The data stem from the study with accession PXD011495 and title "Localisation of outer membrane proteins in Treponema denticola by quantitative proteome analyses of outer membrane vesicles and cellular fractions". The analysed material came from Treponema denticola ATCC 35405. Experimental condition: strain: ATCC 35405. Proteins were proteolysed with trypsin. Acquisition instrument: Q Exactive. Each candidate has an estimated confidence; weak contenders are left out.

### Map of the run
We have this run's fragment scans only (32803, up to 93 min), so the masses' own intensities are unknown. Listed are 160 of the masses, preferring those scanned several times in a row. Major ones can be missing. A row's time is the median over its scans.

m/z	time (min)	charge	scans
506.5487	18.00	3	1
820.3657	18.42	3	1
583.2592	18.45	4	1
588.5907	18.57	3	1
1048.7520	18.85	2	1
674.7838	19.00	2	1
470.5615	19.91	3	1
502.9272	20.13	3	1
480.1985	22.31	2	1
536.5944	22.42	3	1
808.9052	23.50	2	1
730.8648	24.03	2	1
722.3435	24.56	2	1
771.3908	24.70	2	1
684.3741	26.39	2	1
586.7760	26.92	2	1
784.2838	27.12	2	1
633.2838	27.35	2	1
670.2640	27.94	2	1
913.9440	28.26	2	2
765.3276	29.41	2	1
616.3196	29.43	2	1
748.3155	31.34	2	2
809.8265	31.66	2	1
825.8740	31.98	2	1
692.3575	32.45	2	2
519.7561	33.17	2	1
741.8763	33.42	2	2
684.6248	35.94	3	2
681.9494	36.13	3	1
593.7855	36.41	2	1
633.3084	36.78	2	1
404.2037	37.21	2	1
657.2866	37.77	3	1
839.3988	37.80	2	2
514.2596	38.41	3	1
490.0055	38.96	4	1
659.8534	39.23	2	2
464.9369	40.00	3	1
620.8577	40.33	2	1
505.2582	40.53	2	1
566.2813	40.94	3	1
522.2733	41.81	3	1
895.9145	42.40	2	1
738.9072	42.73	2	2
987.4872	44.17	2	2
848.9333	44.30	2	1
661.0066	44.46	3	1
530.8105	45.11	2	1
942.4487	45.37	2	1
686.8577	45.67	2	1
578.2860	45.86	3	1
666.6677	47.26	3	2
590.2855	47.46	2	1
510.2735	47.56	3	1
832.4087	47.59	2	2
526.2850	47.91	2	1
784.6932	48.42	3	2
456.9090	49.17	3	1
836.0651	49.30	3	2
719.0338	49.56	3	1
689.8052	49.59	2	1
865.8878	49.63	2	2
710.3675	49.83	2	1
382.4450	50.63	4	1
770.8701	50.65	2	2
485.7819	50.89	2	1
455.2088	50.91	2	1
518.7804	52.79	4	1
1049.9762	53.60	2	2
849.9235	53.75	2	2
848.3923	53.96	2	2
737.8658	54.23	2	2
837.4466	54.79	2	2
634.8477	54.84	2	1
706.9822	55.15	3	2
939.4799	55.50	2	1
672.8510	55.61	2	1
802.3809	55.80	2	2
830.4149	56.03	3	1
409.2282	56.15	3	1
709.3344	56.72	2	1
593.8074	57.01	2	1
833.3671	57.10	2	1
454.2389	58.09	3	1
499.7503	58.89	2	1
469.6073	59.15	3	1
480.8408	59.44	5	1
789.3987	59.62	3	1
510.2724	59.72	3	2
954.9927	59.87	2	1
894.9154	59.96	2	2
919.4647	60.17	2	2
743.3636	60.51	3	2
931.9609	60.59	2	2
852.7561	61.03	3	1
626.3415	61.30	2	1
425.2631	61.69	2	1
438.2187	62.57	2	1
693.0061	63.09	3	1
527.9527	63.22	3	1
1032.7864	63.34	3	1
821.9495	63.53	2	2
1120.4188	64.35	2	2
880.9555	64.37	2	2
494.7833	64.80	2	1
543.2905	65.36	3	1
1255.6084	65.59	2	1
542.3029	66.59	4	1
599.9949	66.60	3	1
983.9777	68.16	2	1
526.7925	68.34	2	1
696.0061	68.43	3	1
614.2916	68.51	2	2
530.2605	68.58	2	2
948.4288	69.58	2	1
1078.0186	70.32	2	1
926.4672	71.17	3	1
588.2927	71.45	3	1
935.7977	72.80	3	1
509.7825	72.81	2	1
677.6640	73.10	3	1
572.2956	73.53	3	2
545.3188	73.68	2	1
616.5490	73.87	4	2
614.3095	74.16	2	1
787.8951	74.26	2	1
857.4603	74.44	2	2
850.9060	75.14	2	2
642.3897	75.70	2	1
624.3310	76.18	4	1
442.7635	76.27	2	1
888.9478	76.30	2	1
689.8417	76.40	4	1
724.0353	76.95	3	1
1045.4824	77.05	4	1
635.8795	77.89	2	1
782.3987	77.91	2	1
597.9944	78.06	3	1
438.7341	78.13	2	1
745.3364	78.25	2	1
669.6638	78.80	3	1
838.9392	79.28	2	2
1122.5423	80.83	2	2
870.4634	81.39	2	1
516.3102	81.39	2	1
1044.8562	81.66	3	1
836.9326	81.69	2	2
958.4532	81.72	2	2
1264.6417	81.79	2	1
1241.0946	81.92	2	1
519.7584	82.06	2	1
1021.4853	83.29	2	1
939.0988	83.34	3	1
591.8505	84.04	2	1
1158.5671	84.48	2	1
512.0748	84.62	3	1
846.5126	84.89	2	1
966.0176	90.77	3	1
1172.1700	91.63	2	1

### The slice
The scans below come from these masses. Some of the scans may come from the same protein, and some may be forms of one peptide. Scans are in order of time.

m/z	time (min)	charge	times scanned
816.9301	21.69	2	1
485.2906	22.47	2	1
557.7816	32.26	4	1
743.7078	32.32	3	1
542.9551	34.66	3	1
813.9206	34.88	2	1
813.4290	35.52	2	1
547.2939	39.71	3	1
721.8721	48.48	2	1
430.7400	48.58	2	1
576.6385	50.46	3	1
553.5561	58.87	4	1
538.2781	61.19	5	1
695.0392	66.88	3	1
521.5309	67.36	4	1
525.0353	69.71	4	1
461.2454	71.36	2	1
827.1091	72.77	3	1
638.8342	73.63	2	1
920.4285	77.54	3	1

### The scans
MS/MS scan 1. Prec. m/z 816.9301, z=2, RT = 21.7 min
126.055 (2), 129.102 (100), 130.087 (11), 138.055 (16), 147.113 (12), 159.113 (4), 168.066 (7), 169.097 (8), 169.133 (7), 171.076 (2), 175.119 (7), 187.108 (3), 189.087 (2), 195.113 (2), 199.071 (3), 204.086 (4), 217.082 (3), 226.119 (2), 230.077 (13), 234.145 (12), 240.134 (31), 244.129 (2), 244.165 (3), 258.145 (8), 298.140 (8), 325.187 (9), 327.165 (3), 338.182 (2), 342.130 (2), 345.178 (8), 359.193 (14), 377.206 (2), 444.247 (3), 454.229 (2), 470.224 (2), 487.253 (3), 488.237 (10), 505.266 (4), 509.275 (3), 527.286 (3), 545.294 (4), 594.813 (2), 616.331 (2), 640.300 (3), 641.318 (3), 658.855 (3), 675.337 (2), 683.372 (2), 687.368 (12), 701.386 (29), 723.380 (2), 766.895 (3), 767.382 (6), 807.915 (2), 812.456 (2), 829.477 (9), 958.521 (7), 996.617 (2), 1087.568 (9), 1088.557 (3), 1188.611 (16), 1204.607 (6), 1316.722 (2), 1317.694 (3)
Suggested sequence: not identified

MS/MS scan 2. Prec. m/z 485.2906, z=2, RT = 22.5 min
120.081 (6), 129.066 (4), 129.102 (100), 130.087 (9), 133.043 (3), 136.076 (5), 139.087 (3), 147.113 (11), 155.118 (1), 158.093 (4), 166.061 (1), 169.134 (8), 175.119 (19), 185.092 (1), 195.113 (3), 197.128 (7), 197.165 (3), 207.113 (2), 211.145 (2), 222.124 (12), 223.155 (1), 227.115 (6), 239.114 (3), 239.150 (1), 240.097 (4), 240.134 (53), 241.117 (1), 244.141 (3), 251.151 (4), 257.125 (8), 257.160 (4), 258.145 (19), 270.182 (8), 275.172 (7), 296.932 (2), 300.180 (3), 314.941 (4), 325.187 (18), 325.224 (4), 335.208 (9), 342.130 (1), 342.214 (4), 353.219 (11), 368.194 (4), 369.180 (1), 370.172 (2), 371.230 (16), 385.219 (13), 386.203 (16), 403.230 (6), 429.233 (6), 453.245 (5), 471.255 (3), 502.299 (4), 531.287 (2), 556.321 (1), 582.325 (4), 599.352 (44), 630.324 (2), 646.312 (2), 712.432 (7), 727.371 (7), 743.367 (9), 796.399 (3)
Suggested sequence: EKIPVQQK (99%)
From: Fibronectin/fibrinogen-binding protein, internal deletion (TDE_1579, Q73MD0)
Labelled peaks:
120.081 6 ?
129.066 4 ?
129.102 100 y1-H2O
130.087 9 y1-NH3
133.043 3 ?
136.076 5 ?
139.087 3 ?
147.113 11 y1
155.118 1 ?
158.093 4 ?
166.061 1 ?
169.134 8 ?
175.119 19 ?
185.092 1 ?
195.113 3 ?
197.128 7 ?
197.165 3 ?
207.113 2 ?
211.145 2 ?
222.124 12 ?
223.155 1 ?
227.115 6 ?
239.114 3 ?
239.150 1 ?
240.097 4 ?
240.134 53 b2-H2O
241.117 1 b2-NH3
244.141 3 ?
251.151 4 ?
257.125 8 ?
257.160 4 y2-H2O
258.145 19 b2
270.182 8 ?
275.172 7 y2
296.932 2 ?
300.180 3 y5^2
314.941 4 ?
325.187 18 int PVQ
325.224 4 ?
335.208 9 ?
342.130 1 ?
342.214 4 ?
353.219 11 b3-H2O
368.194 4 ?
369.180 1 ?
370.172 2 ?
371.230 16 b3
385.219 13 y3-H2O
386.203 16 y3-NH3
403.230 6 y3
429.233 6 ?
453.245 5 int PVQQ
471.255 3 ?
502.299 4 y4
531.287 2 ?
556.321 1 ?
582.325 4 y5-NH3
599.352 44 y5
630.324 2 ?
646.312 2 ?
712.432 7 y6
727.371 7 ?
743.367 9 ?
796.399 3 ?

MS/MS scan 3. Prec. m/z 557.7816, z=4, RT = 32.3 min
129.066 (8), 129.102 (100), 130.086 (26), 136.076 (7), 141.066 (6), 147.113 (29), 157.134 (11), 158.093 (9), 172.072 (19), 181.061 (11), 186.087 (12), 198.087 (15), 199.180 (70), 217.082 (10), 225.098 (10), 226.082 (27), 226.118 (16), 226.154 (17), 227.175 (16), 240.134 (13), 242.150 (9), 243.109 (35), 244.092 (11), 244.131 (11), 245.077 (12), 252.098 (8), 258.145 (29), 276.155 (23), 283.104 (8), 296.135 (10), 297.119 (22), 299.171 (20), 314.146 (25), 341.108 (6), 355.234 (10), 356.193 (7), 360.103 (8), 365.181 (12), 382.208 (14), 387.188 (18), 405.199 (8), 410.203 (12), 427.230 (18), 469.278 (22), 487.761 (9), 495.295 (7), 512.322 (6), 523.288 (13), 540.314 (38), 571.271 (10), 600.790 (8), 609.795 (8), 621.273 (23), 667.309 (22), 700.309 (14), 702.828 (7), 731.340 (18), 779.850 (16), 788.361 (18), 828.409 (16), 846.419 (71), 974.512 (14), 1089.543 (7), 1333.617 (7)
Suggested sequence: LIQNAINGADEDKPKSEEEK (99%)
From: Lipoprotein (TDE_0731, Q73PR5)
Labelled peaks:
129.066 8 int GA
129.102 100 y1-H2O
130.086 26 y1-NH3
136.076 7 ?
141.066 6 ?
147.113 29 y1
157.134 11 ?
158.093 9 int NA-CO
172.072 19 int NG
181.061 11 ?
186.087 12 int NA
198.087 15 ?
199.180 70 a2
217.082 10 int SE
225.098 10 ?
226.082 27 ?
226.118 16 ?
226.154 17 int KP
227.175 16 b2
240.134 13 ?
242.150 9 int IQ
243.109 35 int QN
244.092 11 int GAD
244.131 11 int DK
245.077 12 int DE
252.098 8 ?
258.145 29 y2-H2O
276.155 23 y2
283.104 8 ?
296.135 10 ?
297.119 22 ?
299.171 20 int NAI
314.146 25 int QNA
341.108 6 ?
355.234 10 b3
356.193 7 int IQN
360.103 8 int DED
365.181 12 ?
382.208 14 ?
387.188 18 y3-H2O
405.199 8 y3
410.203 12 ?
427.230 18 int IQNA
469.278 22 b4
487.761 9 y8^2
495.295 7 ?
512.322 6 a5
523.288 13 b5-NH3
540.314 38 b5
571.271 10 int PKSEE
600.790 8 y10-H2O^2
609.795 8 y10^2
621.273 23 y5
667.309 22 y11^2
700.309 14 ?
702.828 7 y12^2
731.340 18 y13^2
779.850 16 y14-NH3^2
788.361 18 y14^2
828.409 16 y7-H2O
846.419 71 y7
974.512 14 y8
1089.543 7 y9
1333.617 7 y11

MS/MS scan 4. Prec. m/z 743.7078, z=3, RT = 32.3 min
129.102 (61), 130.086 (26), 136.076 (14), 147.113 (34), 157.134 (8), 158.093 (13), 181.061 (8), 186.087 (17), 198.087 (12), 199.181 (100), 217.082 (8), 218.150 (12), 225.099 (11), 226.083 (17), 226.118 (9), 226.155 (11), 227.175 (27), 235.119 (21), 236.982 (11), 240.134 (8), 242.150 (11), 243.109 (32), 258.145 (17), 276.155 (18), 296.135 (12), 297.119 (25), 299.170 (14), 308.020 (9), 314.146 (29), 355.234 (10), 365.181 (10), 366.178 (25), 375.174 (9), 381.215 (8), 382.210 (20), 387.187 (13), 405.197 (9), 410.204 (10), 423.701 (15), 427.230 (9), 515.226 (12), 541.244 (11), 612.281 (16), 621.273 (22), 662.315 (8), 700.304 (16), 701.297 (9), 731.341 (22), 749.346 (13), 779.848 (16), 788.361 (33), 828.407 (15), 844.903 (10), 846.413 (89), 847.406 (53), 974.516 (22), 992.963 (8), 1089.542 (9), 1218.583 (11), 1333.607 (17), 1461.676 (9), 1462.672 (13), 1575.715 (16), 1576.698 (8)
Suggested sequence: LIQNAINGADEDKPKSEEEK selected as M+1 (99%)
From: Lipoprotein (TDE_0731, Q73PR5)
Labelled peaks:
129.102 61 y1-H2O
130.086 26 y1-NH3
136.076 14 ?
147.113 34 y1
157.134 8 ?
158.093 13 int NA-CO
181.061 8 ?
186.087 17 int NA
198.087 12 ?
199.181 100 a2
217.082 8 int SE
218.150 12 ?
225.099 11 ?
226.083 17 ?
226.118 9 ?
226.155 11 int KP
227.175 27 b2
235.119 21 ?
236.982 11 ?
240.134 8 ?
242.150 11 int IQ
243.109 32 int QN
258.145 17 y2-H2O
276.155 18 y2
296.135 12 ?
297.119 25 ?
299.170 14 int NAI
308.020 9 ?
314.146 29 int QNA
355.234 10 b3
365.181 10 ?
366.178 25 ?
375.174 9 ?
381.215 8 ?
382.210 20 ?
387.187 13 y3-H2O
405.197 9 y3
410.204 10 ?
423.701 15 ?
427.230 9 int IQNA
515.226 12 ?
541.244 11 ?
612.281 16 ?
621.273 22 y5
662.315 8 ?
700.304 16 ?
701.297 9 ?
731.341 22 y13^2
749.346 13 ?
779.848 16 y14-NH3^2
788.361 33 y14^2
828.407 15 y7-H2O
844.903 10 y15^2
846.413 89 y7
847.406 53 ?
974.516 22 y8
992.963 8 y18-NH3^2
1089.542 9 y9
1218.583 11 y10
1333.607 17 y11
1461.676 9 y13
1462.672 13 y13 iso1
1575.715 16 y14
1576.698 8 ?

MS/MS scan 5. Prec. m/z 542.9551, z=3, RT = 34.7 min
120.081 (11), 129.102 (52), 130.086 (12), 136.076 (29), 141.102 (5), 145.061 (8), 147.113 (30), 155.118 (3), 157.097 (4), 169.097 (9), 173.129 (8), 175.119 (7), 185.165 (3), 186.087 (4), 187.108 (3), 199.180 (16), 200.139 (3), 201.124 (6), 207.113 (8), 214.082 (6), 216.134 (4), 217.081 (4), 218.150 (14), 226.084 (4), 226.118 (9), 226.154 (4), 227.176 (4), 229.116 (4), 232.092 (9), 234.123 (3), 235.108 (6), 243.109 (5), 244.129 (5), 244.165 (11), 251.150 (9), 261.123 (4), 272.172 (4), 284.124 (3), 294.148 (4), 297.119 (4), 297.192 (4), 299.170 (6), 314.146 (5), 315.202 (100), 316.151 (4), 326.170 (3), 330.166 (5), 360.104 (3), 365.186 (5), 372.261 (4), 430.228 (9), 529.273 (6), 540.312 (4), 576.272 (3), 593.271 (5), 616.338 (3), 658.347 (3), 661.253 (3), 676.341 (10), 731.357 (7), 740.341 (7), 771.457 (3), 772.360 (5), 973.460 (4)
Suggested sequence: LIQNAINGADEDKPK selected as M+1 (99%)
From: Lipoprotein (TDE_0731, Q73PR5)
Labelled peaks:
120.081 11 ?
129.102 52 y1-H2O
130.086 12 y1-NH3
136.076 29 ?
141.102 5 ?
145.061 8 ?
147.113 30 y1
155.118 3 ?
157.097 4 ?
169.097 9 ?
173.129 8 ?
175.119 7 ?
185.165 3 ?
186.087 4 ?
187.108 3 ?
199.180 16 a2
200.139 3 ?
201.124 6 ?
207.113 8 ?
214.082 6 ?
216.134 4 ?
217.081 4 ?
218.150 14 ?
226.084 4 ?
226.118 9 ?
226.154 4 y2-H2O
227.176 4 b2
229.116 4 ?
232.092 9 ?
234.123 3 ?
235.108 6 ?
243.109 5 ?
244.129 5 ?
244.165 11 y2
251.150 9 ?
261.123 4 ?
272.172 4 ?
284.124 3 ?
294.148 4 ?
297.119 4 ?
297.192 4 ?
299.170 6 ?
314.146 5 ?
315.202 100 ?
316.151 4 ?
326.170 3 ?
330.166 5 ?
360.104 3 ?
365.186 5 ?
372.261 4 y3
430.228 9 ?
529.273 6 ?
540.312 4 b5
576.272 3 ?
593.271 5 ?
616.338 3 ?
658.347 3 ?
661.253 3 ?
676.341 10 ?
731.357 7 y6
740.341 7 ?
771.457 3 ?
772.360 5 ?
973.460 4 y9

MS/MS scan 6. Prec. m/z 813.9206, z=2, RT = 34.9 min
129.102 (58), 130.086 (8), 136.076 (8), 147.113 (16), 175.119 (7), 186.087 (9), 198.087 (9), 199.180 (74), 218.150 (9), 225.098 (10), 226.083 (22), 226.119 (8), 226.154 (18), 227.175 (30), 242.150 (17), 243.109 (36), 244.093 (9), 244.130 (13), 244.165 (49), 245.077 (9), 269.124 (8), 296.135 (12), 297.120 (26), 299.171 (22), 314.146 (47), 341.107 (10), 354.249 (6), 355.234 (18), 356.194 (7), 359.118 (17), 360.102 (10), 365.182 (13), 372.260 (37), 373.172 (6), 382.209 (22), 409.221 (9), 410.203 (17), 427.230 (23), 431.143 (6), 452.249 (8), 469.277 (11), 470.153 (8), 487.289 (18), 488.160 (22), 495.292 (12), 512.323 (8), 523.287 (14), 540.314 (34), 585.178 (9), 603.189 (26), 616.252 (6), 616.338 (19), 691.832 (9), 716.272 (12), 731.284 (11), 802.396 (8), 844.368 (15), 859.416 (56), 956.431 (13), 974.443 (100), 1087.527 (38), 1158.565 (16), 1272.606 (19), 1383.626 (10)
Compared with scan 3, this peptide measures about 601.27 Da lighter. Shared peaks include scan 3's b2, b3, b4, b5 and y1.
Suggested sequence: LIQNAIN[Deamidated]GADEDKPK (99%)
From: Lipoprotein (TDE_0731, Q73PR5)
Labelled peaks:
129.102 58 y1-H2O
130.086 8 y1-NH3
136.076 8 ?
147.113 16 y1
175.119 7 ?
186.087 9 int NA
198.087 9 ?
199.180 74 a2
218.150 9 ?
225.098 10 ?
226.083 22 ?
226.119 8 ?
226.154 18 y2-H2O
227.175 30 b2
242.150 17 int IQ
243.109 36 int QN
244.093 9 int N[Deamidated]GA
244.130 13 int DK
244.165 49 y2
245.077 9 int DE
269.124 8 ?
296.135 12 ?
297.120 26 ?
299.171 22 int NAI
314.146 47 int QNA
341.107 10 ?
354.249 6 y3-H2O
355.234 18 b3
356.194 7 int IQN
359.118 17 int N[Deamidated]GAD
360.102 10 int DED
365.182 13 ?
372.260 37 y3
373.172 6 int EDK
382.209 22 ?
409.221 9 ?
410.203 17 ?
427.230 23 int IQNA
431.143 6 int ADED
452.249 8 b4-NH3
469.277 11 b4
470.153 8 ?
487.289 18 y4
488.160 22 ?
495.292 12 ?
512.323 8 a5
523.287 14 b5-NH3
540.314 34 b5
585.178 9 ?
603.189 26 ?
616.252 6 ?
616.338 19 ?
691.832 9 y13-H2O^2
716.272 12 ?
731.284 11 ?
802.396 8 y7
844.368 15 ?
859.416 56 y8
956.431 13 y9-H2O
974.443 100 y9
1087.527 38 y10
1158.565 16 y11
1272.606 19 y12
1383.626 10 ?

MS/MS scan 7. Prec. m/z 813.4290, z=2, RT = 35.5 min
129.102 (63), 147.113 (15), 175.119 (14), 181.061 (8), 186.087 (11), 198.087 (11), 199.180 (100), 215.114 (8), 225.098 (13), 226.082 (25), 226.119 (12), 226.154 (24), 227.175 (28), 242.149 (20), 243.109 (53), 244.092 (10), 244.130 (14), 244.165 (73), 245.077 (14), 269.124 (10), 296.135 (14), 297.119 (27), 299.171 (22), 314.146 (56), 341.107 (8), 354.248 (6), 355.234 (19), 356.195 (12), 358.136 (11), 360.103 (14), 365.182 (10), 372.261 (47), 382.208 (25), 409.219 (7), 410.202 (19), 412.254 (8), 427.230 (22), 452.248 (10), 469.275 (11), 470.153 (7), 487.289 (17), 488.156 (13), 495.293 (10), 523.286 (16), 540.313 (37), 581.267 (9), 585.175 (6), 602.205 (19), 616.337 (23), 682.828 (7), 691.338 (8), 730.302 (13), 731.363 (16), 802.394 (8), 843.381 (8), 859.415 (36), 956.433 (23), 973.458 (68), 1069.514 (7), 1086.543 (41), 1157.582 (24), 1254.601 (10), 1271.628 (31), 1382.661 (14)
Compared with scan 6, this peptide measures about 0.98 Da lighter. Recurring here: scan 6's b4, b5, y1, y2, y3, y4, y7 and y8. Moved by the same mass: that scan's y9 to 973.458, y10 to 1086.543, y11 to 1157.582, y12 to 1271.628.
Suggested sequence: LIQNAINGADEDKPK (99%)
From: Lipoprotein (TDE_0731, Q73PR5)
Labelled peaks:
129.102 63 y1-H2O
147.113 15 y1
175.119 14 ?
181.061 8 ?
186.087 11 int NA
198.087 11 ?
199.180 100 a2
215.114 8 int QN-CO
225.098 13 ?
226.082 25 ?
226.119 12 ?
226.154 24 y2-H2O
227.175 28 b2
242.149 20 int IQ
243.109 53 int QN
244.092 10 int GAD
244.130 14 int DK
244.165 73 y2
245.077 14 int DE
269.124 10 ?
296.135 14 ?
297.119 27 ?
299.171 22 int NAI
314.146 56 int QNA
341.107 8 ?
354.248 6 y3-H2O
355.234 19 b3
356.195 12 int IQN
358.136 11 int NGAD
360.103 14 int DED
365.182 10 ?
372.261 47 y3
382.208 25 ?
409.219 7 ?
410.202 19 ?
412.254 8 ?
427.230 22 int IQNA
452.248 10 b4-NH3
469.275 11 b4
470.153 7 ?
487.289 17 y4
488.156 13 ?
495.293 10 ?
523.286 16 b5-NH3
540.313 37 b5
581.267 9 ?
585.175 6 ?
602.205 19 ?
616.337 23 ?
682.828 7 ?
691.338 8 y13-H2O^2
730.302 13 ?
731.363 16 y6
802.394 8 y7
843.381 8 ?
859.415 36 y8
956.433 23 y9-NH3
973.458 68 y9
1069.514 7 y10-NH3
1086.543 41 y10
1157.582 24 y11
1254.601 10 b12
1271.628 31 y12
1382.661 14 y13-NH3

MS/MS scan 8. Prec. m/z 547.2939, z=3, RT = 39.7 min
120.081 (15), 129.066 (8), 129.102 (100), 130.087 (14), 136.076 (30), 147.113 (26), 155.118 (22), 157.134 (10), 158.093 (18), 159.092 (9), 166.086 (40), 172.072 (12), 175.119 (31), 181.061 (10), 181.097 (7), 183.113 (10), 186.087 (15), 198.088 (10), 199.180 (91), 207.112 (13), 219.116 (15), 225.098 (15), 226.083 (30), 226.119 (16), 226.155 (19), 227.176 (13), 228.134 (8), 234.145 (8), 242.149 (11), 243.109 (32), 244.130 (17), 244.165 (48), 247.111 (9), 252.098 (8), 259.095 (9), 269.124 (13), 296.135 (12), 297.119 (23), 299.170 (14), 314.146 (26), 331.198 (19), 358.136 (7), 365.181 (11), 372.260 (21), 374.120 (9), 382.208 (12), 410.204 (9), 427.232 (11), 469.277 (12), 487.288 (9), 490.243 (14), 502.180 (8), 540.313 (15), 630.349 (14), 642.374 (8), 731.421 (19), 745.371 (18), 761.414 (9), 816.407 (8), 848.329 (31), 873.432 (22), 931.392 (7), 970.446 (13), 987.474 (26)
Compared with scan 7, the neutral mass is about 14.02 Da heavier. Recurring here: scan 7's b2, b4, b5, y1, y2, y3 and y4. Shifted by that mass: scan 7's y6 to 745.371, y7 to 816.407, y8 to 873.432, y9 to 987.474.
Suggested sequence: LIQNAINGADE[Methyl]DKPK (90%)
From: Lipoprotein (TDE_0731, Q73PR5)
Labelled peaks:
120.081 15 ?
129.066 8 ?
129.102 100 y1-H2O
130.087 14 y1-NH3
136.076 30 ?
147.113 26 y1
155.118 22 ?
157.134 10 ?
158.093 18 ?
159.092 9 ?
166.086 40 ?
172.072 12 ?
175.119 31 ?
181.061 10 ?
181.097 7 ?
183.113 10 ?
186.087 15 ?
198.088 10 ?
199.180 91 a2
207.112 13 ?
219.116 15 ?
225.098 15 ?
226.083 30 ?
226.119 16 ?
226.155 19 y2-H2O
227.176 13 b2
228.134 8 ?
234.145 8 ?
242.149 11 ?
243.109 32 int NGA
244.130 17 ?
244.165 48 y2
247.111 9 ?
252.098 8 ?
259.095 9 ?
269.124 13 ?
296.135 12 ?
297.119 23 ?
299.170 14 int NAI
314.146 26 int QNA
331.198 19 ?
358.136 7 int NGAD
365.181 11 ?
372.260 21 y3
374.120 9 int DE[Methyl]D
382.208 12 ?
410.204 9 ?
427.232 11 int IQNA
469.277 12 b4
487.288 9 y4
490.243 14 ?
502.180 8 ?
540.313 15 b5
630.349 14 y5
642.374 8 ?
731.421 19 ?
745.371 18 y6
761.414 9 ?
816.407 8 y7
848.329 31 ?
873.432 22 y8
931.392 7 ?
970.446 13 y9-NH3
987.474 26 y9

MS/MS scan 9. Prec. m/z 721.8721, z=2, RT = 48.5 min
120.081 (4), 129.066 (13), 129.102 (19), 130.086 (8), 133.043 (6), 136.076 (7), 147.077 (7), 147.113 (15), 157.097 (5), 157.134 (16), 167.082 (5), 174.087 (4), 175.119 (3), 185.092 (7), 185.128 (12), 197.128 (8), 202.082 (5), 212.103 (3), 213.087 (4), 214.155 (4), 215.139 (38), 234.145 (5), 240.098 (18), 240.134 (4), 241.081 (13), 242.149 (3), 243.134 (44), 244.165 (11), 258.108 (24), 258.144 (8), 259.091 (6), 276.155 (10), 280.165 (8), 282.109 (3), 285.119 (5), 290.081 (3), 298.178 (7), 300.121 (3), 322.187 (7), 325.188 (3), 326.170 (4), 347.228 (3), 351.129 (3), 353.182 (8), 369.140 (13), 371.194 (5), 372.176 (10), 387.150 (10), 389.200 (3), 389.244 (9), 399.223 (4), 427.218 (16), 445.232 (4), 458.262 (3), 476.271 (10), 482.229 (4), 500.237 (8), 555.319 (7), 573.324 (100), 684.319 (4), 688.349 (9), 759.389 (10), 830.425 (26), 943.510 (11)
Suggested sequence: IEEQIAADPSLEK (99%)
From: Chromosomal replication initiator protein DnaA (dnaA, O87546)
Labelled peaks:
120.081 4 ?
129.066 13 ?
129.102 19 y1-H2O
130.086 8 y1-NH3
133.043 6 ?
136.076 7 ?
147.077 7 ?
147.113 15 y1
157.097 5 int PS-CO
157.134 16 int IA-CO
167.082 5 int PS-H2O
174.087 4 ?
175.119 3 ?
185.092 7 int PS
185.128 12 int IA
197.128 8 ?
202.082 5 ?
212.103 3 ?
213.087 4 int DP
214.155 4 int QI-CO
215.139 38 a2
234.145 5 ?
240.098 18 int EQ-H2O
240.134 4 ?
241.081 13 int EE-H2O
242.149 3 int QI
243.134 44 b2
244.165 11 ?
258.108 24 int EQ
258.144 8 y2-H2O
259.091 6 int EE
276.155 10 y2
280.165 8 int PSL-H2O
282.109 3 int DPS-H2O
285.119 5 ?
290.081 3 ?
298.178 7 int PSL
300.121 3 int DPS
322.187 7 ?
325.188 3 ?
326.170 4 ?
347.228 3 ?
351.129 3 ?
353.182 8 ?
369.140 13 int EEQ-H2O
371.194 5 y7-H2O^2
372.176 10 b3
387.150 10 int EEQ
389.200 3 ?
389.244 9 y3
399.223 4 ?
427.218 16 int PSLE
445.232 4 ?
458.262 3 y4-H2O
476.271 10 y4
482.229 4 b4-H2O
500.237 8 b4
555.319 7 y5-H2O
573.324 100 y5
684.319 4 ?
688.349 9 y6
759.389 10 y7
830.425 26 y8
943.510 11 y9

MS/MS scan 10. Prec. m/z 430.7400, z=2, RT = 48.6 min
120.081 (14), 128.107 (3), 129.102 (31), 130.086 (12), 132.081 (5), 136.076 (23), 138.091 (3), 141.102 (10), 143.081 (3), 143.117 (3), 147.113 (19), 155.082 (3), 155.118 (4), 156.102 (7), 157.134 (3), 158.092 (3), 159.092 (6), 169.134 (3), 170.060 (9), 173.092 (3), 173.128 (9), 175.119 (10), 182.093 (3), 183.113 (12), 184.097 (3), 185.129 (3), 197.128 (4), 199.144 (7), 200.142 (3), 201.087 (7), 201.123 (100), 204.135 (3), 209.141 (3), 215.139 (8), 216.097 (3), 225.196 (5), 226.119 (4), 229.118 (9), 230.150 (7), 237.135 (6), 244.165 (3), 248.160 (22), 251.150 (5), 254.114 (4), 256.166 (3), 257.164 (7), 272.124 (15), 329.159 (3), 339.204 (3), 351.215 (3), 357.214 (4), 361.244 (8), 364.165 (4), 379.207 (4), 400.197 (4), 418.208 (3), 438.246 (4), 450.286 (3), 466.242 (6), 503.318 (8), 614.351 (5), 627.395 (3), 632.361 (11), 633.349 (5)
Suggested sequence: DLEAALTK (75%); else something unlisted (25%)
From: Chromosomal replication initiator protein DnaA (dnaA, O87546), if the peptide is right
Labelled peaks:
120.081 14 ?
128.107 3 ?
129.102 31 y1-H2O
130.086 12 y1-NH3
132.081 5 ?
136.076 23 ?
138.091 3 ?
141.102 10 ?
143.081 3 ?
143.117 3 ?
147.113 19 y1
155.082 3 ?
155.118 4 ?
156.102 7 ?
157.134 3 ?
158.092 3 ?
159.092 6 ?
169.134 3 ?
170.060 9 ?
173.092 3 ?
173.128 9 ?
175.119 10 ?
182.093 3 ?
183.113 12 ?
184.097 3 ?
185.129 3 ?
197.128 4 ?
199.144 7 ?
200.142 3 ?
201.087 7 ?
201.123 100 a2
204.135 3 ?
209.141 3 ?
215.139 8 ?
216.097 3 ?
225.196 5 ?
226.119 4 ?
229.118 9 b2
230.150 7 y2-H2O
237.135 6 ?
244.165 3 ?
248.160 22 y2
251.150 5 ?
254.114 4 int EAA-H2O
256.166 3 int AAL
257.164 7 ?
272.124 15 int EAA
329.159 3 ?
339.204 3 ?
351.215 3 ?
357.214 4 int AALT
361.244 8 y3
364.165 4 ?
379.207 4 ?
400.197 4 ?
418.208 3 ?
438.246 4 ?
450.286 3 ?
466.242 6 ?
503.318 8 y5
614.351 5 y6-H2O
627.395 3 ?
632.361 11 y6
633.349 5 ?

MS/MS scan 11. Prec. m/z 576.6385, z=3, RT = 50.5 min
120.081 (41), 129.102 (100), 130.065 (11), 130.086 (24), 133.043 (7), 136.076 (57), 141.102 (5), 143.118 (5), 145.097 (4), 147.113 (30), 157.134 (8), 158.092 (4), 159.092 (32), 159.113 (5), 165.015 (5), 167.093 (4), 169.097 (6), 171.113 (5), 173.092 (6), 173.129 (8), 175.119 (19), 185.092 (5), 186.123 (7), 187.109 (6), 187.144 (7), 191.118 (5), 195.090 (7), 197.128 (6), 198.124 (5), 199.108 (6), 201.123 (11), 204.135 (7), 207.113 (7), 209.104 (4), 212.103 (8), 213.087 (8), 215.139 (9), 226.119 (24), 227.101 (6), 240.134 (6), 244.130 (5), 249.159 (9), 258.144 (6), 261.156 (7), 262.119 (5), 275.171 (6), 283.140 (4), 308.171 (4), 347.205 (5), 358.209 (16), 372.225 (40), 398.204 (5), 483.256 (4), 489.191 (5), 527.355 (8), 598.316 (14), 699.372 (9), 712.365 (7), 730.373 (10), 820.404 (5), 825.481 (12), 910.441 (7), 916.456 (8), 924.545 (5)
Suggested sequence: KGEISGGTWLTPEPQK (99%)
From: Fibronectin/fibrinogen-binding protein, internal deletion (TDE_1579, Q73MD0)
Labelled peaks:
120.081 41 ?
129.102 100 y1-H2O
130.065 11 ?
130.086 24 y1-NH3
133.043 7 ?
136.076 57 ?
141.102 5 ?
143.118 5 ?
145.097 4 ?
147.113 30 y1
157.134 8 ?
158.092 4 ?
159.092 32 imm. W
159.113 5 ?
165.015 5 ?
167.093 4 ?
169.097 6 b2-NH3
171.113 5 ?
173.092 6 ?
173.129 8 ?
175.119 19 ?
185.092 5 ?
186.123 7 b2
187.109 6 ?
187.144 7 ?
191.118 5 ?
195.090 7 ?
197.128 6 ?
198.124 5 ?
199.108 6 ?
201.123 11 ?
204.135 7 ?
207.113 7 ?
209.104 4 ?
212.103 8 ?
213.087 8 ?
215.139 9 ?
226.119 24 ?
227.101 6 ?
240.134 6 ?
244.130 5 ?
249.159 9 ?
258.144 6 b5^2
261.156 7 ?
262.119 5 ?
275.171 6 y2
283.140 4 ?
308.171 4 ?
347.205 5 ?
358.209 16 ?
372.225 40 y3
398.204 5 ?
483.256 4 y4-H2O
489.191 5 ?
527.355 8 ?
598.316 14 y5
699.372 9 y6
712.365 7 b8-H2O
730.373 10 b8
820.404 5 ?
825.481 12 ?
910.441 7 ?
916.456 8 b9
924.545 5 ?

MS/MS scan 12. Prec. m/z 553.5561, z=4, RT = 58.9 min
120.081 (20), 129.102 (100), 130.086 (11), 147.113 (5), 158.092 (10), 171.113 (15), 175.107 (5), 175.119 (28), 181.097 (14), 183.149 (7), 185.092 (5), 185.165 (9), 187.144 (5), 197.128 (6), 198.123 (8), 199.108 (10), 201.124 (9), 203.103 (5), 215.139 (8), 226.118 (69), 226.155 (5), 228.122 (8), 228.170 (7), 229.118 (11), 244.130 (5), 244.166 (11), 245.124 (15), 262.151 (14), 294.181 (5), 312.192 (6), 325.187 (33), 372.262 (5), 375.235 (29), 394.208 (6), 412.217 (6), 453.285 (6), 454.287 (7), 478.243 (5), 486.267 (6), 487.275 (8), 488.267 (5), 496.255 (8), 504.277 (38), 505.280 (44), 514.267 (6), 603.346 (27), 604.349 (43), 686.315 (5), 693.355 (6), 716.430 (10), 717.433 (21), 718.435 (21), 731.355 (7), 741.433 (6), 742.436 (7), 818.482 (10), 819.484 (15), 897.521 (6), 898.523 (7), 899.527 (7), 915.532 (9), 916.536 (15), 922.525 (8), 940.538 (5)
Relative to scan 7, the neutral mass is about 585.35 Da heavier. Shared peaks include that scan's y1, y2, y3 and y6.
Suggested sequence: KTLDKLIQNAINGADEDKPK (60%); else something unlisted (40%)
From: Lipoprotein (TDE_0731, Q73PR5), if the peptide is right
Labelled peaks:
120.081 20 ?
129.102 100 y1-H2O
130.086 11 y1-NH3
147.113 5 y1
158.092 10 ?
171.113 15 ?
175.107 5 ?
175.119 28 ?
181.097 14 ?
183.149 7 ?
185.092 5 ?
185.165 9 ?
187.144 5 ?
197.128 6 ?
198.123 8 ?
199.108 10 ?
201.124 9 ?
203.103 5 ?
215.139 8 ?
226.118 69 ?
226.155 5 y2-H2O
228.122 8 ?
228.170 7 ?
229.118 11 ?
244.130 5 ?
244.166 11 y2
245.124 15 ?
262.151 14 ?
294.181 5 ?
312.192 6 ?
325.187 33 ?
372.262 5 y3
375.235 29 ?
394.208 6 ?
412.217 6 ?
453.285 6 ?
454.287 7 ?
478.243 5 ?
486.267 6 ?
487.275 8 ?
488.267 5 ?
496.255 8 ?
504.277 38 ?
505.280 44 ?
514.267 6 ?
603.346 27 ?
604.349 43 ?
686.315 5 ?
693.355 6 ?
716.430 10 ?
717.433 21 ?
718.435 21 ?
731.355 7 y6
741.433 6 ?
742.436 7 ?
818.482 10 ?
819.484 15 ?
897.521 6 ?
898.523 7 ?
899.527 7 ?
915.532 9 ?
916.536 15 ?
922.525 8 ?
940.538 5 ?
Apparently also in the isolation window: KVPQVSTPTLVEISR, charge 3, m/z 551.99; its peaks: 175.119 -> y1, 228.170 -> b2, 262.151 -> y2, 375.235 -> y3, 453.285 -> b4, 504.277 -> y4, 603.346 -> y5, 716.430 -> y6

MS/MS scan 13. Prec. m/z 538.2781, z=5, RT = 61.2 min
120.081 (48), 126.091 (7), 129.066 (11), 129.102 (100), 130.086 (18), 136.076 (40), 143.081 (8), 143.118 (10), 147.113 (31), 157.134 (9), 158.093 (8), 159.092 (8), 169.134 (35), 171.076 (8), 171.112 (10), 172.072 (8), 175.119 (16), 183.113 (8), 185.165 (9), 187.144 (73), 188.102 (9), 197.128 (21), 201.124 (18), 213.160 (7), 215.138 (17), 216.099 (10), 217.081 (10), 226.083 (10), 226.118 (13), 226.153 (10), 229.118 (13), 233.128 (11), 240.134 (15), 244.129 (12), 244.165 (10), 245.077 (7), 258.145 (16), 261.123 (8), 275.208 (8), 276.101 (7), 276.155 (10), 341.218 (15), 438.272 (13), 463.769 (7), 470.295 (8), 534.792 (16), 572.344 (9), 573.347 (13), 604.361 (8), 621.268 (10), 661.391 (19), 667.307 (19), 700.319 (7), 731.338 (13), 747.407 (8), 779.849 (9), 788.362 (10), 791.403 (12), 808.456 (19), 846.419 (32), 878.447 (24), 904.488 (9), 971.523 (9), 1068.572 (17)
Suggested sequence: TLDKLIQNAINGADEDKPKSEEEK selected as M+2 (90%)
From: Lipoprotein (TDE_0731, Q73PR5)
Labelled peaks:
120.081 48 ?
126.091 7 ?
129.066 11 ?
129.102 100 y1-H2O
130.086 18 y1-NH3
136.076 40 ?
143.081 8 ?
143.118 10 ?
147.113 31 y1
157.134 9 ?
158.093 8 ?
159.092 8 ?
169.134 35 ?
171.076 8 ?
171.112 10 ?
172.072 8 ?
175.119 16 ?
183.113 8 ?
185.165 9 ?
187.144 73 a2
188.102 9 ?
197.128 21 b2-H2O
201.124 18 ?
213.160 7 ?
215.138 17 b2
216.099 10 ?
217.081 10 ?
226.083 10 ?
226.118 13 ?
226.153 10 ?
229.118 13 ?
233.128 11 ?
240.134 15 ?
244.129 12 ?
244.165 10 ?
245.077 7 ?
258.145 16 y2-H2O
261.123 8 ?
275.208 8 ?
276.101 7 ?
276.155 10 y2
341.218 15 ?
438.272 13 ?
463.769 7 b8^2
470.295 8 int LDKL
534.792 16 ?
572.344 9 ?
573.347 13 ?
604.361 8 ?
621.268 10 y5
661.391 19 ?
667.307 19 y11^2
700.319 7 int PKSEEE
731.338 13 y13^2
747.407 8 ?
779.849 9 y14-NH3^2
788.362 10 y14^2
791.403 12 ?
808.456 19 ?
846.419 32 y7
878.447 24 ?
904.488 9 ?
971.523 9 ?
1068.572 17 ?

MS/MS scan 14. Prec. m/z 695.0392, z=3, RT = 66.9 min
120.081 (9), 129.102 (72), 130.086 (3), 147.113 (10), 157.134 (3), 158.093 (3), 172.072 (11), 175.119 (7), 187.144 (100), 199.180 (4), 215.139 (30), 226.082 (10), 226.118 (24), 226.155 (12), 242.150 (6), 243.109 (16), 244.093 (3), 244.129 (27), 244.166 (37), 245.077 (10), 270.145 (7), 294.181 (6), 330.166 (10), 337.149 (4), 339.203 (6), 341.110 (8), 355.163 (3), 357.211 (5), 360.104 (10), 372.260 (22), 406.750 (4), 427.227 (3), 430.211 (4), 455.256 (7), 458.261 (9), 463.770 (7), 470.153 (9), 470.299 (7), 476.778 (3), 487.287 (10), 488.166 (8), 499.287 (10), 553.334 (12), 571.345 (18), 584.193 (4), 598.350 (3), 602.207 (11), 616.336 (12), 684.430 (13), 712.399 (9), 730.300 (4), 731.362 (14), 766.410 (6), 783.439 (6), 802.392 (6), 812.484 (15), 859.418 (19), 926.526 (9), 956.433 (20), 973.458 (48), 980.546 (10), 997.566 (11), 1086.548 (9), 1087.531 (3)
Against scan 7, the neutral mass is about 457.25 Da heavier. Recurring here: that scan's y2, y3, y4, y6, y7, y8, y9 and y10. Shifted by that mass: scan 7's b2 to 684.430 (b6 here), b3 to 812.484 (b7 here), b4 to 926.526 (b8 here), b5 to 997.566 (b9 here).
Suggested sequence: TLDKLIQNAINGADEDKPK (99%)
From: Lipoprotein (TDE_0731, Q73PR5)
Labelled peaks:
120.081 9 ?
129.102 72 y1-H2O
130.086 3 y1-NH3
147.113 10 y1
157.134 3 ?
158.093 3 ?
172.072 11 int NG
175.119 7 ?
187.144 100 a2
199.180 4 ?
215.139 30 b2
226.082 10 ?
226.118 24 ?
226.155 12 y2-H2O
242.150 6 int IQ
243.109 16 int QN
244.093 3 int GAD
244.129 27 int DK
244.166 37 y2
245.077 10 int DE
270.145 7 ?
294.181 6 ?
330.166 10 b3
337.149 4 ?
339.203 6 ?
341.110 8 ?
355.163 3 ?
357.211 5 int LDK
360.104 10 int DED
372.260 22 y3
406.750 4 b7^2
427.227 3 int IQNA
430.211 4 y8^2
455.256 7 b8-NH3^2
458.261 9 b4
463.770 7 b8^2
470.153 9 ?
470.299 7 int LDKL
476.778 3 ?
487.287 10 y4
488.166 8 ?
499.287 10 b9^2
553.334 12 b5-H2O
571.345 18 b5
584.193 4 ?
598.350 3 ?
602.207 11 ?
616.336 12 y5
684.430 13 b6
712.399 9 ?
730.300 4 ?
731.362 14 y6
766.410 6 ?
783.439 6 ?
802.392 6 y7
812.484 15 b7
859.418 19 y8
926.526 9 b8
956.433 20 y9-NH3
973.458 48 y9
980.546 10 b9-NH3
997.566 11 b9
1086.548 9 y10
1087.531 3 ?

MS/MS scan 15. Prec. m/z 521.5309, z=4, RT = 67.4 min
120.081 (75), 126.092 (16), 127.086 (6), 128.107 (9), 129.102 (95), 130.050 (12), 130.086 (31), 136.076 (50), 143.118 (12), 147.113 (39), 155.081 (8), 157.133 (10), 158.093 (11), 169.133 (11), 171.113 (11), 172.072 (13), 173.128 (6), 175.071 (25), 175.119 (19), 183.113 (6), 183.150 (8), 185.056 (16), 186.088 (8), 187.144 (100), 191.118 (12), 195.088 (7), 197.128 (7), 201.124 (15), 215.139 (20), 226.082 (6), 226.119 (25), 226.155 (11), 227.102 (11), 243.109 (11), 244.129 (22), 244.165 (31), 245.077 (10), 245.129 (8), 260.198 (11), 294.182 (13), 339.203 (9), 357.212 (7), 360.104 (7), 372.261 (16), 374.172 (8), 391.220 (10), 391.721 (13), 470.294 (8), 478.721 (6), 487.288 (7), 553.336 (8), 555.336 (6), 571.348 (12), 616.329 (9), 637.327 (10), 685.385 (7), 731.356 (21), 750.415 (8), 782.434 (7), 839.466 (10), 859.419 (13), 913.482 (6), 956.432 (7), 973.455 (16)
The same neutral mass as scan 14, in a different charge state and at about the same time. Recurring here: scan 14's y1, y2, y3, y4, y5, y6, y8 and y9.
Suggested sequence: TLDKLIQNAINGADEDKPK (99%)
From: Lipoprotein (TDE_0731, Q73PR5)
Labelled peaks:
120.081 75 ?
126.092 16 ?
127.086 6 ?
128.107 9 ?
129.102 95 y1-H2O
130.050 12 ?
130.086 31 y1-NH3
136.076 50 ?
143.118 12 ?
147.113 39 y1
155.081 8 ?
157.133 10 ?
158.093 11 ?
169.133 11 ?
171.113 11 ?
172.072 13 ?
173.128 6 ?
175.071 25 ?
175.119 19 ?
183.113 6 ?
183.150 8 ?
185.056 16 ?
186.088 8 ?
187.144 100 a2
191.118 12 ?
195.088 7 ?
197.128 7 b2-H2O
201.124 15 ?
215.139 20 b2
226.082 6 ?
226.119 25 ?
226.155 11 y2-H2O
227.102 11 ?
243.109 11 int NGA
244.129 22 ?
244.165 31 y2
245.077 10 ?
245.129 8 ?
260.198 11 ?
294.182 13 ?
339.203 9 ?
357.212 7 int LDK
360.104 7 int DED
372.261 16 y3
374.172 8 ?
391.220 10 ?
391.721 13 ?
470.294 8 int LDKL
478.721 6 y9-NH3^2
487.288 7 y4
553.336 8 b5-H2O
555.336 6 ?
571.348 12 b5
616.329 9 y5
637.327 10 ?
685.385 7 ?
731.356 21 y6
750.415 8 ?
782.434 7 ?
839.466 10 ?
859.419 13 y8
913.482 6 ?
956.432 7 y9-NH3
973.455 16 y9

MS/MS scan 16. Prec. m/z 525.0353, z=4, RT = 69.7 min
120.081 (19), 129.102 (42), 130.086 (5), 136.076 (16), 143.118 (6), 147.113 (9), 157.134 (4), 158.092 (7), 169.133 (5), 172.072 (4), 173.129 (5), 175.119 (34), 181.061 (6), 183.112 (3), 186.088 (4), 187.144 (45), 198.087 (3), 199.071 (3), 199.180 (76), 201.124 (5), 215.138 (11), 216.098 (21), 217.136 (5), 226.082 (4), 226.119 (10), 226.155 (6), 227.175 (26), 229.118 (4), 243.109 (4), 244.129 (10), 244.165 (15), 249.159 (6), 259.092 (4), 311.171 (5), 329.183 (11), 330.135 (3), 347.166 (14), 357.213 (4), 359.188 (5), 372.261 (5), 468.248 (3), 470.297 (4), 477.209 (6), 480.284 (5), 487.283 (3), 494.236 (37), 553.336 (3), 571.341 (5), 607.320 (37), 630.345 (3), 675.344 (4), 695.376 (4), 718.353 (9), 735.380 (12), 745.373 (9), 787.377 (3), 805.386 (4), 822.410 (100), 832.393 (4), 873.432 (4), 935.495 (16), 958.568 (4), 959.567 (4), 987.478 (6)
Compared with scan 14, the neutral mass is about 14.02 Da heavier. The peaks in common include scan 14's b2, b5, y1, y2, y3 and y4. Shifted by that mass: scan 14's y5 to 630.345, y6 to 745.373, y8 to 873.432, y9 to 987.478.
Suggested sequence: TLDKLIQNAINGADE[Methyl]DKPK (85%); else something unlisted (15%)
From: Lipoprotein (TDE_0731, Q73PR5)
Labelled peaks:
120.081 19 ?
129.102 42 y1-H2O
130.086 5 y1-NH3
136.076 16 ?
143.118 6 ?
147.113 9 y1
157.134 4 ?
158.092 7 ?
169.133 5 ?
172.072 4 ?
173.129 5 ?
175.119 34 ?
181.061 6 ?
183.112 3 ?
186.088 4 ?
187.144 45 a2
198.087 3 ?
199.071 3 ?
199.180 76 ?
201.124 5 ?
215.138 11 b2
216.098 21 ?
217.136 5 ?
226.082 4 ?
226.119 10 ?
226.155 6 y2-H2O
227.175 26 ?
229.118 4 ?
243.109 4 int NGA
244.129 10 ?
244.165 15 y2
249.159 6 ?
259.092 4 ?
311.171 5 ?
329.183 11 ?
330.135 3 ?
347.166 14 ?
357.213 4 int LDK
359.188 5 ?
372.261 5 y3
468.248 3 ?
470.297 4 int LDKL
477.209 6 ?
480.284 5 ?
487.283 3 y4
494.236 37 y9^2
553.336 3 b5-H2O
571.341 5 b5
607.320 37 ?
630.345 3 y5
675.344 4 ?
695.376 4 ?
718.353 9 ?
735.380 12 ?
745.373 9 y6
787.377 3 ?
805.386 4 ?
822.410 100 ?
832.393 4 ?
873.432 4 y8
935.495 16 ?
958.568 4 ?
959.567 4 ?
987.478 6 y9

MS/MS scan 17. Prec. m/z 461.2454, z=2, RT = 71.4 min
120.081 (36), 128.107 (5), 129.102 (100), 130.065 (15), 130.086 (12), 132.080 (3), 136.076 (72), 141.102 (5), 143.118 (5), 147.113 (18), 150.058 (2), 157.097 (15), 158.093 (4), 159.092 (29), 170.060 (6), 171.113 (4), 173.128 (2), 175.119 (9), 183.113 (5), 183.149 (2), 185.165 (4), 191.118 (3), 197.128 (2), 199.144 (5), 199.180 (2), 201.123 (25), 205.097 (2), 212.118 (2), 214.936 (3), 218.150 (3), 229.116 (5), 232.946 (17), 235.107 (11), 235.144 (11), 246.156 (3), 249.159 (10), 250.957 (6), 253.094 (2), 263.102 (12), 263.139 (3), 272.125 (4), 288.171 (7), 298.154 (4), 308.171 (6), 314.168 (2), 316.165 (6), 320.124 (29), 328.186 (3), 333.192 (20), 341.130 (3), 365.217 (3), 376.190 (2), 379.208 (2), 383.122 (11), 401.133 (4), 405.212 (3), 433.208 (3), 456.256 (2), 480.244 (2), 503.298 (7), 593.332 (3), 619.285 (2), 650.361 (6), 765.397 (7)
Suggested sequence: GVDFGLWK (95%)
From: TIGR02757 family protein (TDE_0604, Q73Q40)
Labelled peaks:
120.081 36 imm. F
128.107 5 ?
129.102 100 a2
130.065 15 ?
130.086 12 y1-NH3
132.080 3 ?
136.076 72 ?
141.102 5 ?
143.118 5 int GL-CO
147.113 18 y1
150.058 2 ?
157.097 15 b2
158.093 4 ?
159.092 29 imm. W
170.060 6 ?
171.113 4 int GL
173.128 2 ?
175.119 9 ?
183.113 5 ?
183.149 2 ?
185.165 4 ?
191.118 3 ?
197.128 2 ?
199.144 5 ?
199.180 2 ?
201.123 25 ?
205.097 2 int FG
212.118 2 ?
214.936 3 ?
218.150 3 ?
229.116 5 ?
232.946 17 ?
235.107 11 int DF-CO
235.144 11 ?
246.156 3 ?
249.159 10 ?
250.957 6 ?
253.094 2 ?
263.102 12 int DF
263.139 3 ?
272.125 4 b3
288.171 7 ?
298.154 4 ?
308.171 6 ?
314.168 2 ?
316.165 6 y2-NH3
320.124 29 int DFG
328.186 3 ?
333.192 20 y2
341.130 3 ?
365.217 3 ?
376.190 2 ?
379.208 2 ?
383.122 11 ?
401.133 4 ?
405.212 3 ?
433.208 3 int DFGL
456.256 2 ?
480.244 2 ?
503.298 7 y4
593.332 3 ?
619.285 2 ?
650.361 6 y5
765.397 7 y6

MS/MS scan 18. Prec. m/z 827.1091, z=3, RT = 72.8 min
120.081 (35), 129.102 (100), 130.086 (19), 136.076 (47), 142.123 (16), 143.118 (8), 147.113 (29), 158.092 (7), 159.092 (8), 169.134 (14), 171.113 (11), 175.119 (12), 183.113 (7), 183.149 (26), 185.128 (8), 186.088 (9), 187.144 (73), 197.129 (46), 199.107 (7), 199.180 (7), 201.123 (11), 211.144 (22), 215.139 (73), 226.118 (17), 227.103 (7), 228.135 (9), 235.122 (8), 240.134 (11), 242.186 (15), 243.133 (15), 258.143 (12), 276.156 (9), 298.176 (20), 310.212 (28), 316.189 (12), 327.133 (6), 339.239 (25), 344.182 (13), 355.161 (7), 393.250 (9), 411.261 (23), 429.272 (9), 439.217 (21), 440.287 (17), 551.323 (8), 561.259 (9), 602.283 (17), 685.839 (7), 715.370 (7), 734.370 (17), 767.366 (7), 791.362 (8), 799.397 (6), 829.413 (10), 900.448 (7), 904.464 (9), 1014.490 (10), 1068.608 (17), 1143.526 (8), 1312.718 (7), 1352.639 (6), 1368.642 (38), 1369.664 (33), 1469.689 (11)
Suggested sequence: ITITLEPLKTPQENANLYYEK selected as M+1 (99%)
From: Fibronectin/fibrinogen-binding protein, internal deletion (TDE_1579, Q73MD0)
Labelled peaks:
120.081 35 ?
129.102 100 y1-H2O
130.086 19 y1-NH3
136.076 47 imm. Y
142.123 16 ?
143.118 8 ?
147.113 29 y1
158.092 7 int NA-CO
159.092 8 ?
169.134 14 ?
171.113 11 int TP-CO
175.119 12 ?
183.113 7 ?
183.149 26 int PL-CO
185.128 8 ?
186.088 9 int NA
187.144 73 a2
197.129 46 b2-H2O
199.107 7 int TP
199.180 7 ?
201.123 11 ?
211.144 22 int PL
215.139 73 b2
226.118 17 int PQ
227.103 7 int EP
228.135 9 int NL
235.122 8 ?
240.134 11 ?
242.186 15 int LK
243.133 15 int LE
258.143 12 y2-H2O
276.156 9 y2
298.176 20 int TIT-H2O
310.212 28 b3-H2O
316.189 12 int TIT
327.133 6 int YY
339.239 25 int PLK
344.182 13 int TLE
355.161 7 int PQE
393.250 9 ?
411.261 23 b4-H2O
429.272 9 b4
439.217 21 y3
440.287 17 int PLKT
551.323 8 ?
561.259 9 ?
602.283 17 y4
685.839 7 ?
715.370 7 y5
734.370 17 ?
767.366 7 ?
791.362 8 ?
799.397 6 y13^2
829.413 10 y6
900.448 7 y7
904.464 9 y15^2
1014.490 10 y8
1068.608 17 ?
1143.526 8 y9
1312.718 7 ?
1352.639 6 ?
1368.642 38 y11
1369.664 33 ?
1469.689 11 y12

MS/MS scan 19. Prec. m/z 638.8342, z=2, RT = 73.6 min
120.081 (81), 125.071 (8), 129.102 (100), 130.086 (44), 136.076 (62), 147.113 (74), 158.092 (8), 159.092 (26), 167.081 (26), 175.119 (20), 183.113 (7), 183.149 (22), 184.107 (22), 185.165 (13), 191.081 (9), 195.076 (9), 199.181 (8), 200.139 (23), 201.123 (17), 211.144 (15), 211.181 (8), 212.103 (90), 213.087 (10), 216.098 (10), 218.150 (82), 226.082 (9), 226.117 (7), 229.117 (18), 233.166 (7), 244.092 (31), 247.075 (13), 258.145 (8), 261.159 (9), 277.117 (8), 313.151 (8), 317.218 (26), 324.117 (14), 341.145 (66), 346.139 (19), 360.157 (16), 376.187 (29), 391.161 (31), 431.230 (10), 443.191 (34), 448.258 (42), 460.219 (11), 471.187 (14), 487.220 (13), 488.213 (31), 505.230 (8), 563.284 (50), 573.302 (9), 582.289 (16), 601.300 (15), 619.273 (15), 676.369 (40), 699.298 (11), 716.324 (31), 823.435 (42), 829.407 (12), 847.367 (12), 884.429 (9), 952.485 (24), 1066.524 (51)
Suggested sequence: IPNEFIDMVAK (99%)
From: Chromosomal replication initiator protein DnaA (dnaA, O87546)
Labelled peaks:
120.081 81 imm. F
125.071 8 ?
129.102 100 y1-H2O
130.086 44 y1-NH3
136.076 62 ?
147.113 74 y1
158.092 8 ?
159.092 26 ?
167.081 26 ?
175.119 20 ?
183.113 7 ?
183.149 22 a2
184.107 22 int PN-CO
185.165 13 ?
191.081 9 ?
195.076 9 ?
199.181 8 ?
200.139 23 y2-H2O
201.123 17 y2-NH3
211.144 15 b2
211.181 8 ?
212.103 90 int PN
213.087 10 ?
216.098 10 int NE-CO
218.150 82 y2
226.082 9 int NE-H2O
226.117 7 ?
229.117 18 int ID
233.166 7 int FI-CO
244.092 31 int NE
247.075 13 int DM
258.145 8 ?
261.159 9 int FI
277.117 8 int EF
313.151 8 ?
317.218 26 y3
324.117 14 ?
341.145 66 int PNE
346.139 19 ?
360.157 16 int IDM
376.187 29 int FID
391.161 31 int NEF
431.230 10 y4-NH3
443.191 34 ?
448.258 42 y4
460.219 11 ?
471.187 14 ?
487.220 13 ?
488.213 31 int PNEF
505.230 8 int EFID
563.284 50 y5
573.302 9 a5
582.289 16 y10^2
601.300 15 b5
619.273 15 ?
676.369 40 y6
699.298 11 ?
716.324 31 int PNEFID
823.435 42 y7
829.407 12 b7
847.367 12 ?
884.429 9 ?
952.485 24 y8
1066.524 51 y9

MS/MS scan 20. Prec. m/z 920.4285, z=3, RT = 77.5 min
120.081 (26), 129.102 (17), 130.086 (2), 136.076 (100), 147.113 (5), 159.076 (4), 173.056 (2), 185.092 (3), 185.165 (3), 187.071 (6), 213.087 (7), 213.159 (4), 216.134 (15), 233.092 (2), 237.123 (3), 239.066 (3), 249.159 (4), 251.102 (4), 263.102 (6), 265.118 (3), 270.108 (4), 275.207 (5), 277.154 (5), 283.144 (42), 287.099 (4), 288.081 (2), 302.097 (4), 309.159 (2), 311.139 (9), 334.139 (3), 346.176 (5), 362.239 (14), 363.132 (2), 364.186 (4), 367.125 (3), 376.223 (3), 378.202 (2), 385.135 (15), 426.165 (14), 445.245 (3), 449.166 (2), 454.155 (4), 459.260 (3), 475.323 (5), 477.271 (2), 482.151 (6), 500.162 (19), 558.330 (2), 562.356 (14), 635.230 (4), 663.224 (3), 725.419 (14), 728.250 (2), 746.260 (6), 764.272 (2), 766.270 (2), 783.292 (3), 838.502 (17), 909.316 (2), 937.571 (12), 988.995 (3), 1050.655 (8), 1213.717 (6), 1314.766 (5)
Suggested sequence: YFDADGNPDGDDYTYLVLYSISKK (99%)
From: Lipoprotein (TDE_0731, Q73PR5)
Labelled peaks:
120.081 26 imm. F
129.102 17 y1-H2O
130.086 2 y1-NH3
136.076 100 imm. Y
147.113 5 y1
159.076 4 int DA-CO
173.056 2 int DG
185.092 3 int PD-CO
185.165 3 int LV-CO
187.071 6 int DA
213.087 7 int PD
213.159 4 int LV
216.134 15 int SK
233.092 2 int YS-H2O
237.123 3 int YT-CO
239.066 3 ?
249.159 4 int YL-CO
251.102 4 int YS
263.102 6 int FD
265.118 3 int YT
270.108 4 int PDG
275.207 5 y2
277.154 5 int YL
283.144 42 a2
287.099 4 int DGN
288.081 2 int DGD
302.097 4 int DAD
309.159 2 ?
311.139 9 b2
334.139 3 int FDA
346.176 5 int LYS-H2O
362.239 14 y3
363.132 2 ?
364.186 4 int LYS
367.125 3 ?
376.223 3 int YLV
378.202 2 int TYL
385.135 15 int PDGD
426.165 14 b3
445.245 3 ?
449.166 2 int FDAD
454.155 4 ?
459.260 3 ?
475.323 5 y4
477.271 2 int TYLV
482.151 6 ?
500.162 19 int PDGDD
558.330 2 ?
562.356 14 y5
635.230 4 ?
663.224 3 int PDGDDY
725.419 14 y6
728.250 2 ?
746.260 6 ?
764.272 2 ?
766.270 2 b7-NH3
783.292 3 b7
838.502 17 y7
909.316 2 ?
937.571 12 y8
988.995 3 y17^2
1050.655 8 y9
1213.717 6 y10
1314.766 5 y11

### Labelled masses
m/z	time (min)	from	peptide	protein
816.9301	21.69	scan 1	not assigned	-
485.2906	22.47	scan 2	EKIPVQQK	Fibronectin/fibrinogen-binding protein, internal deletion (Q73MD0)
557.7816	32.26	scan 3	LIQNAINGADEDKPKSEEEK	Lipoprotein (Q73PR5)
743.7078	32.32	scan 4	LIQNAINGADEDKPKSEEEK selected as M+1	Lipoprotein (Q73PR5)
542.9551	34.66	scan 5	LIQNAINGADEDKPK selected as M+1	Lipoprotein (Q73PR5)
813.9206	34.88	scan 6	LIQNAIN[Deamidated]GADEDKPK	Lipoprotein (Q73PR5)
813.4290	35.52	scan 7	LIQNAINGADEDKPK	Lipoprotein (Q73PR5)
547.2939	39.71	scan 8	LIQNAINGADE[Methyl]DKPK	Lipoprotein (Q73PR5)
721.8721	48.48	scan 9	IEEQIAADPSLEK	dnaA
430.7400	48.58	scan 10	DLEAALTK (uncertain)	dnaA, if the peptide is right
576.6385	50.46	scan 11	KGEISGGTWLTPEPQK	Fibronectin/fibrinogen-binding protein, internal deletion (Q73MD0)
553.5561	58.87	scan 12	KTLDKLIQNAINGADEDKPK (uncertain)	Lipoprotein (Q73PR5), if the peptide is right
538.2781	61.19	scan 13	TLDKLIQNAINGADEDKPKSEEEK selected as M+2	Lipoprotein (Q73PR5)
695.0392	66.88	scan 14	TLDKLIQNAINGADEDKPK	Lipoprotein (Q73PR5)
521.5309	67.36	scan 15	TLDKLIQNAINGADEDKPK	Lipoprotein (Q73PR5)
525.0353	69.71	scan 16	TLDKLIQNAINGADE[Methyl]DKPK	Lipoprotein (Q73PR5)
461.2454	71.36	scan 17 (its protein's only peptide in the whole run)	GVDFGLWK	TIGR02757 family protein (Q73Q40) (rests on one peptide)
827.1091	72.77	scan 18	ITITLEPLKTPQENANLYYEK selected as M+1	Fibronectin/fibrinogen-binding protein, internal deletion (Q73MD0)
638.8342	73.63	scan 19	IPNEFIDMVAK	dnaA
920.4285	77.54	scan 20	YFDADGNPDGDDYTYLVLYSISKK	Lipoprotein (Q73PR5)

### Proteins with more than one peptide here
- Scans 2, 11 and 18: 3 peptides of Fibronectin/fibrinogen-binding protein, internal deletion (TDE_1579, Q73MD0). These scans cover residues 140-155, 260-280 and 328-335 of its 471 residues.
- Scans 3, 4, 5, 6, 7, 8, 13, 14, 15, 16 and 20: 5 peptides of Lipoprotein (TDE_0731, Q73PR5). These scans cover residues 157-204 of its 218 residues. Scan 12 may belong here too.
- Scans 9 and 19: 2 peptides of Chromosomal replication initiator protein DnaA (dnaA, O87546). These scans cover residues 314-324 and 442-454 of its 469 residues. Scan 10 may belong here too.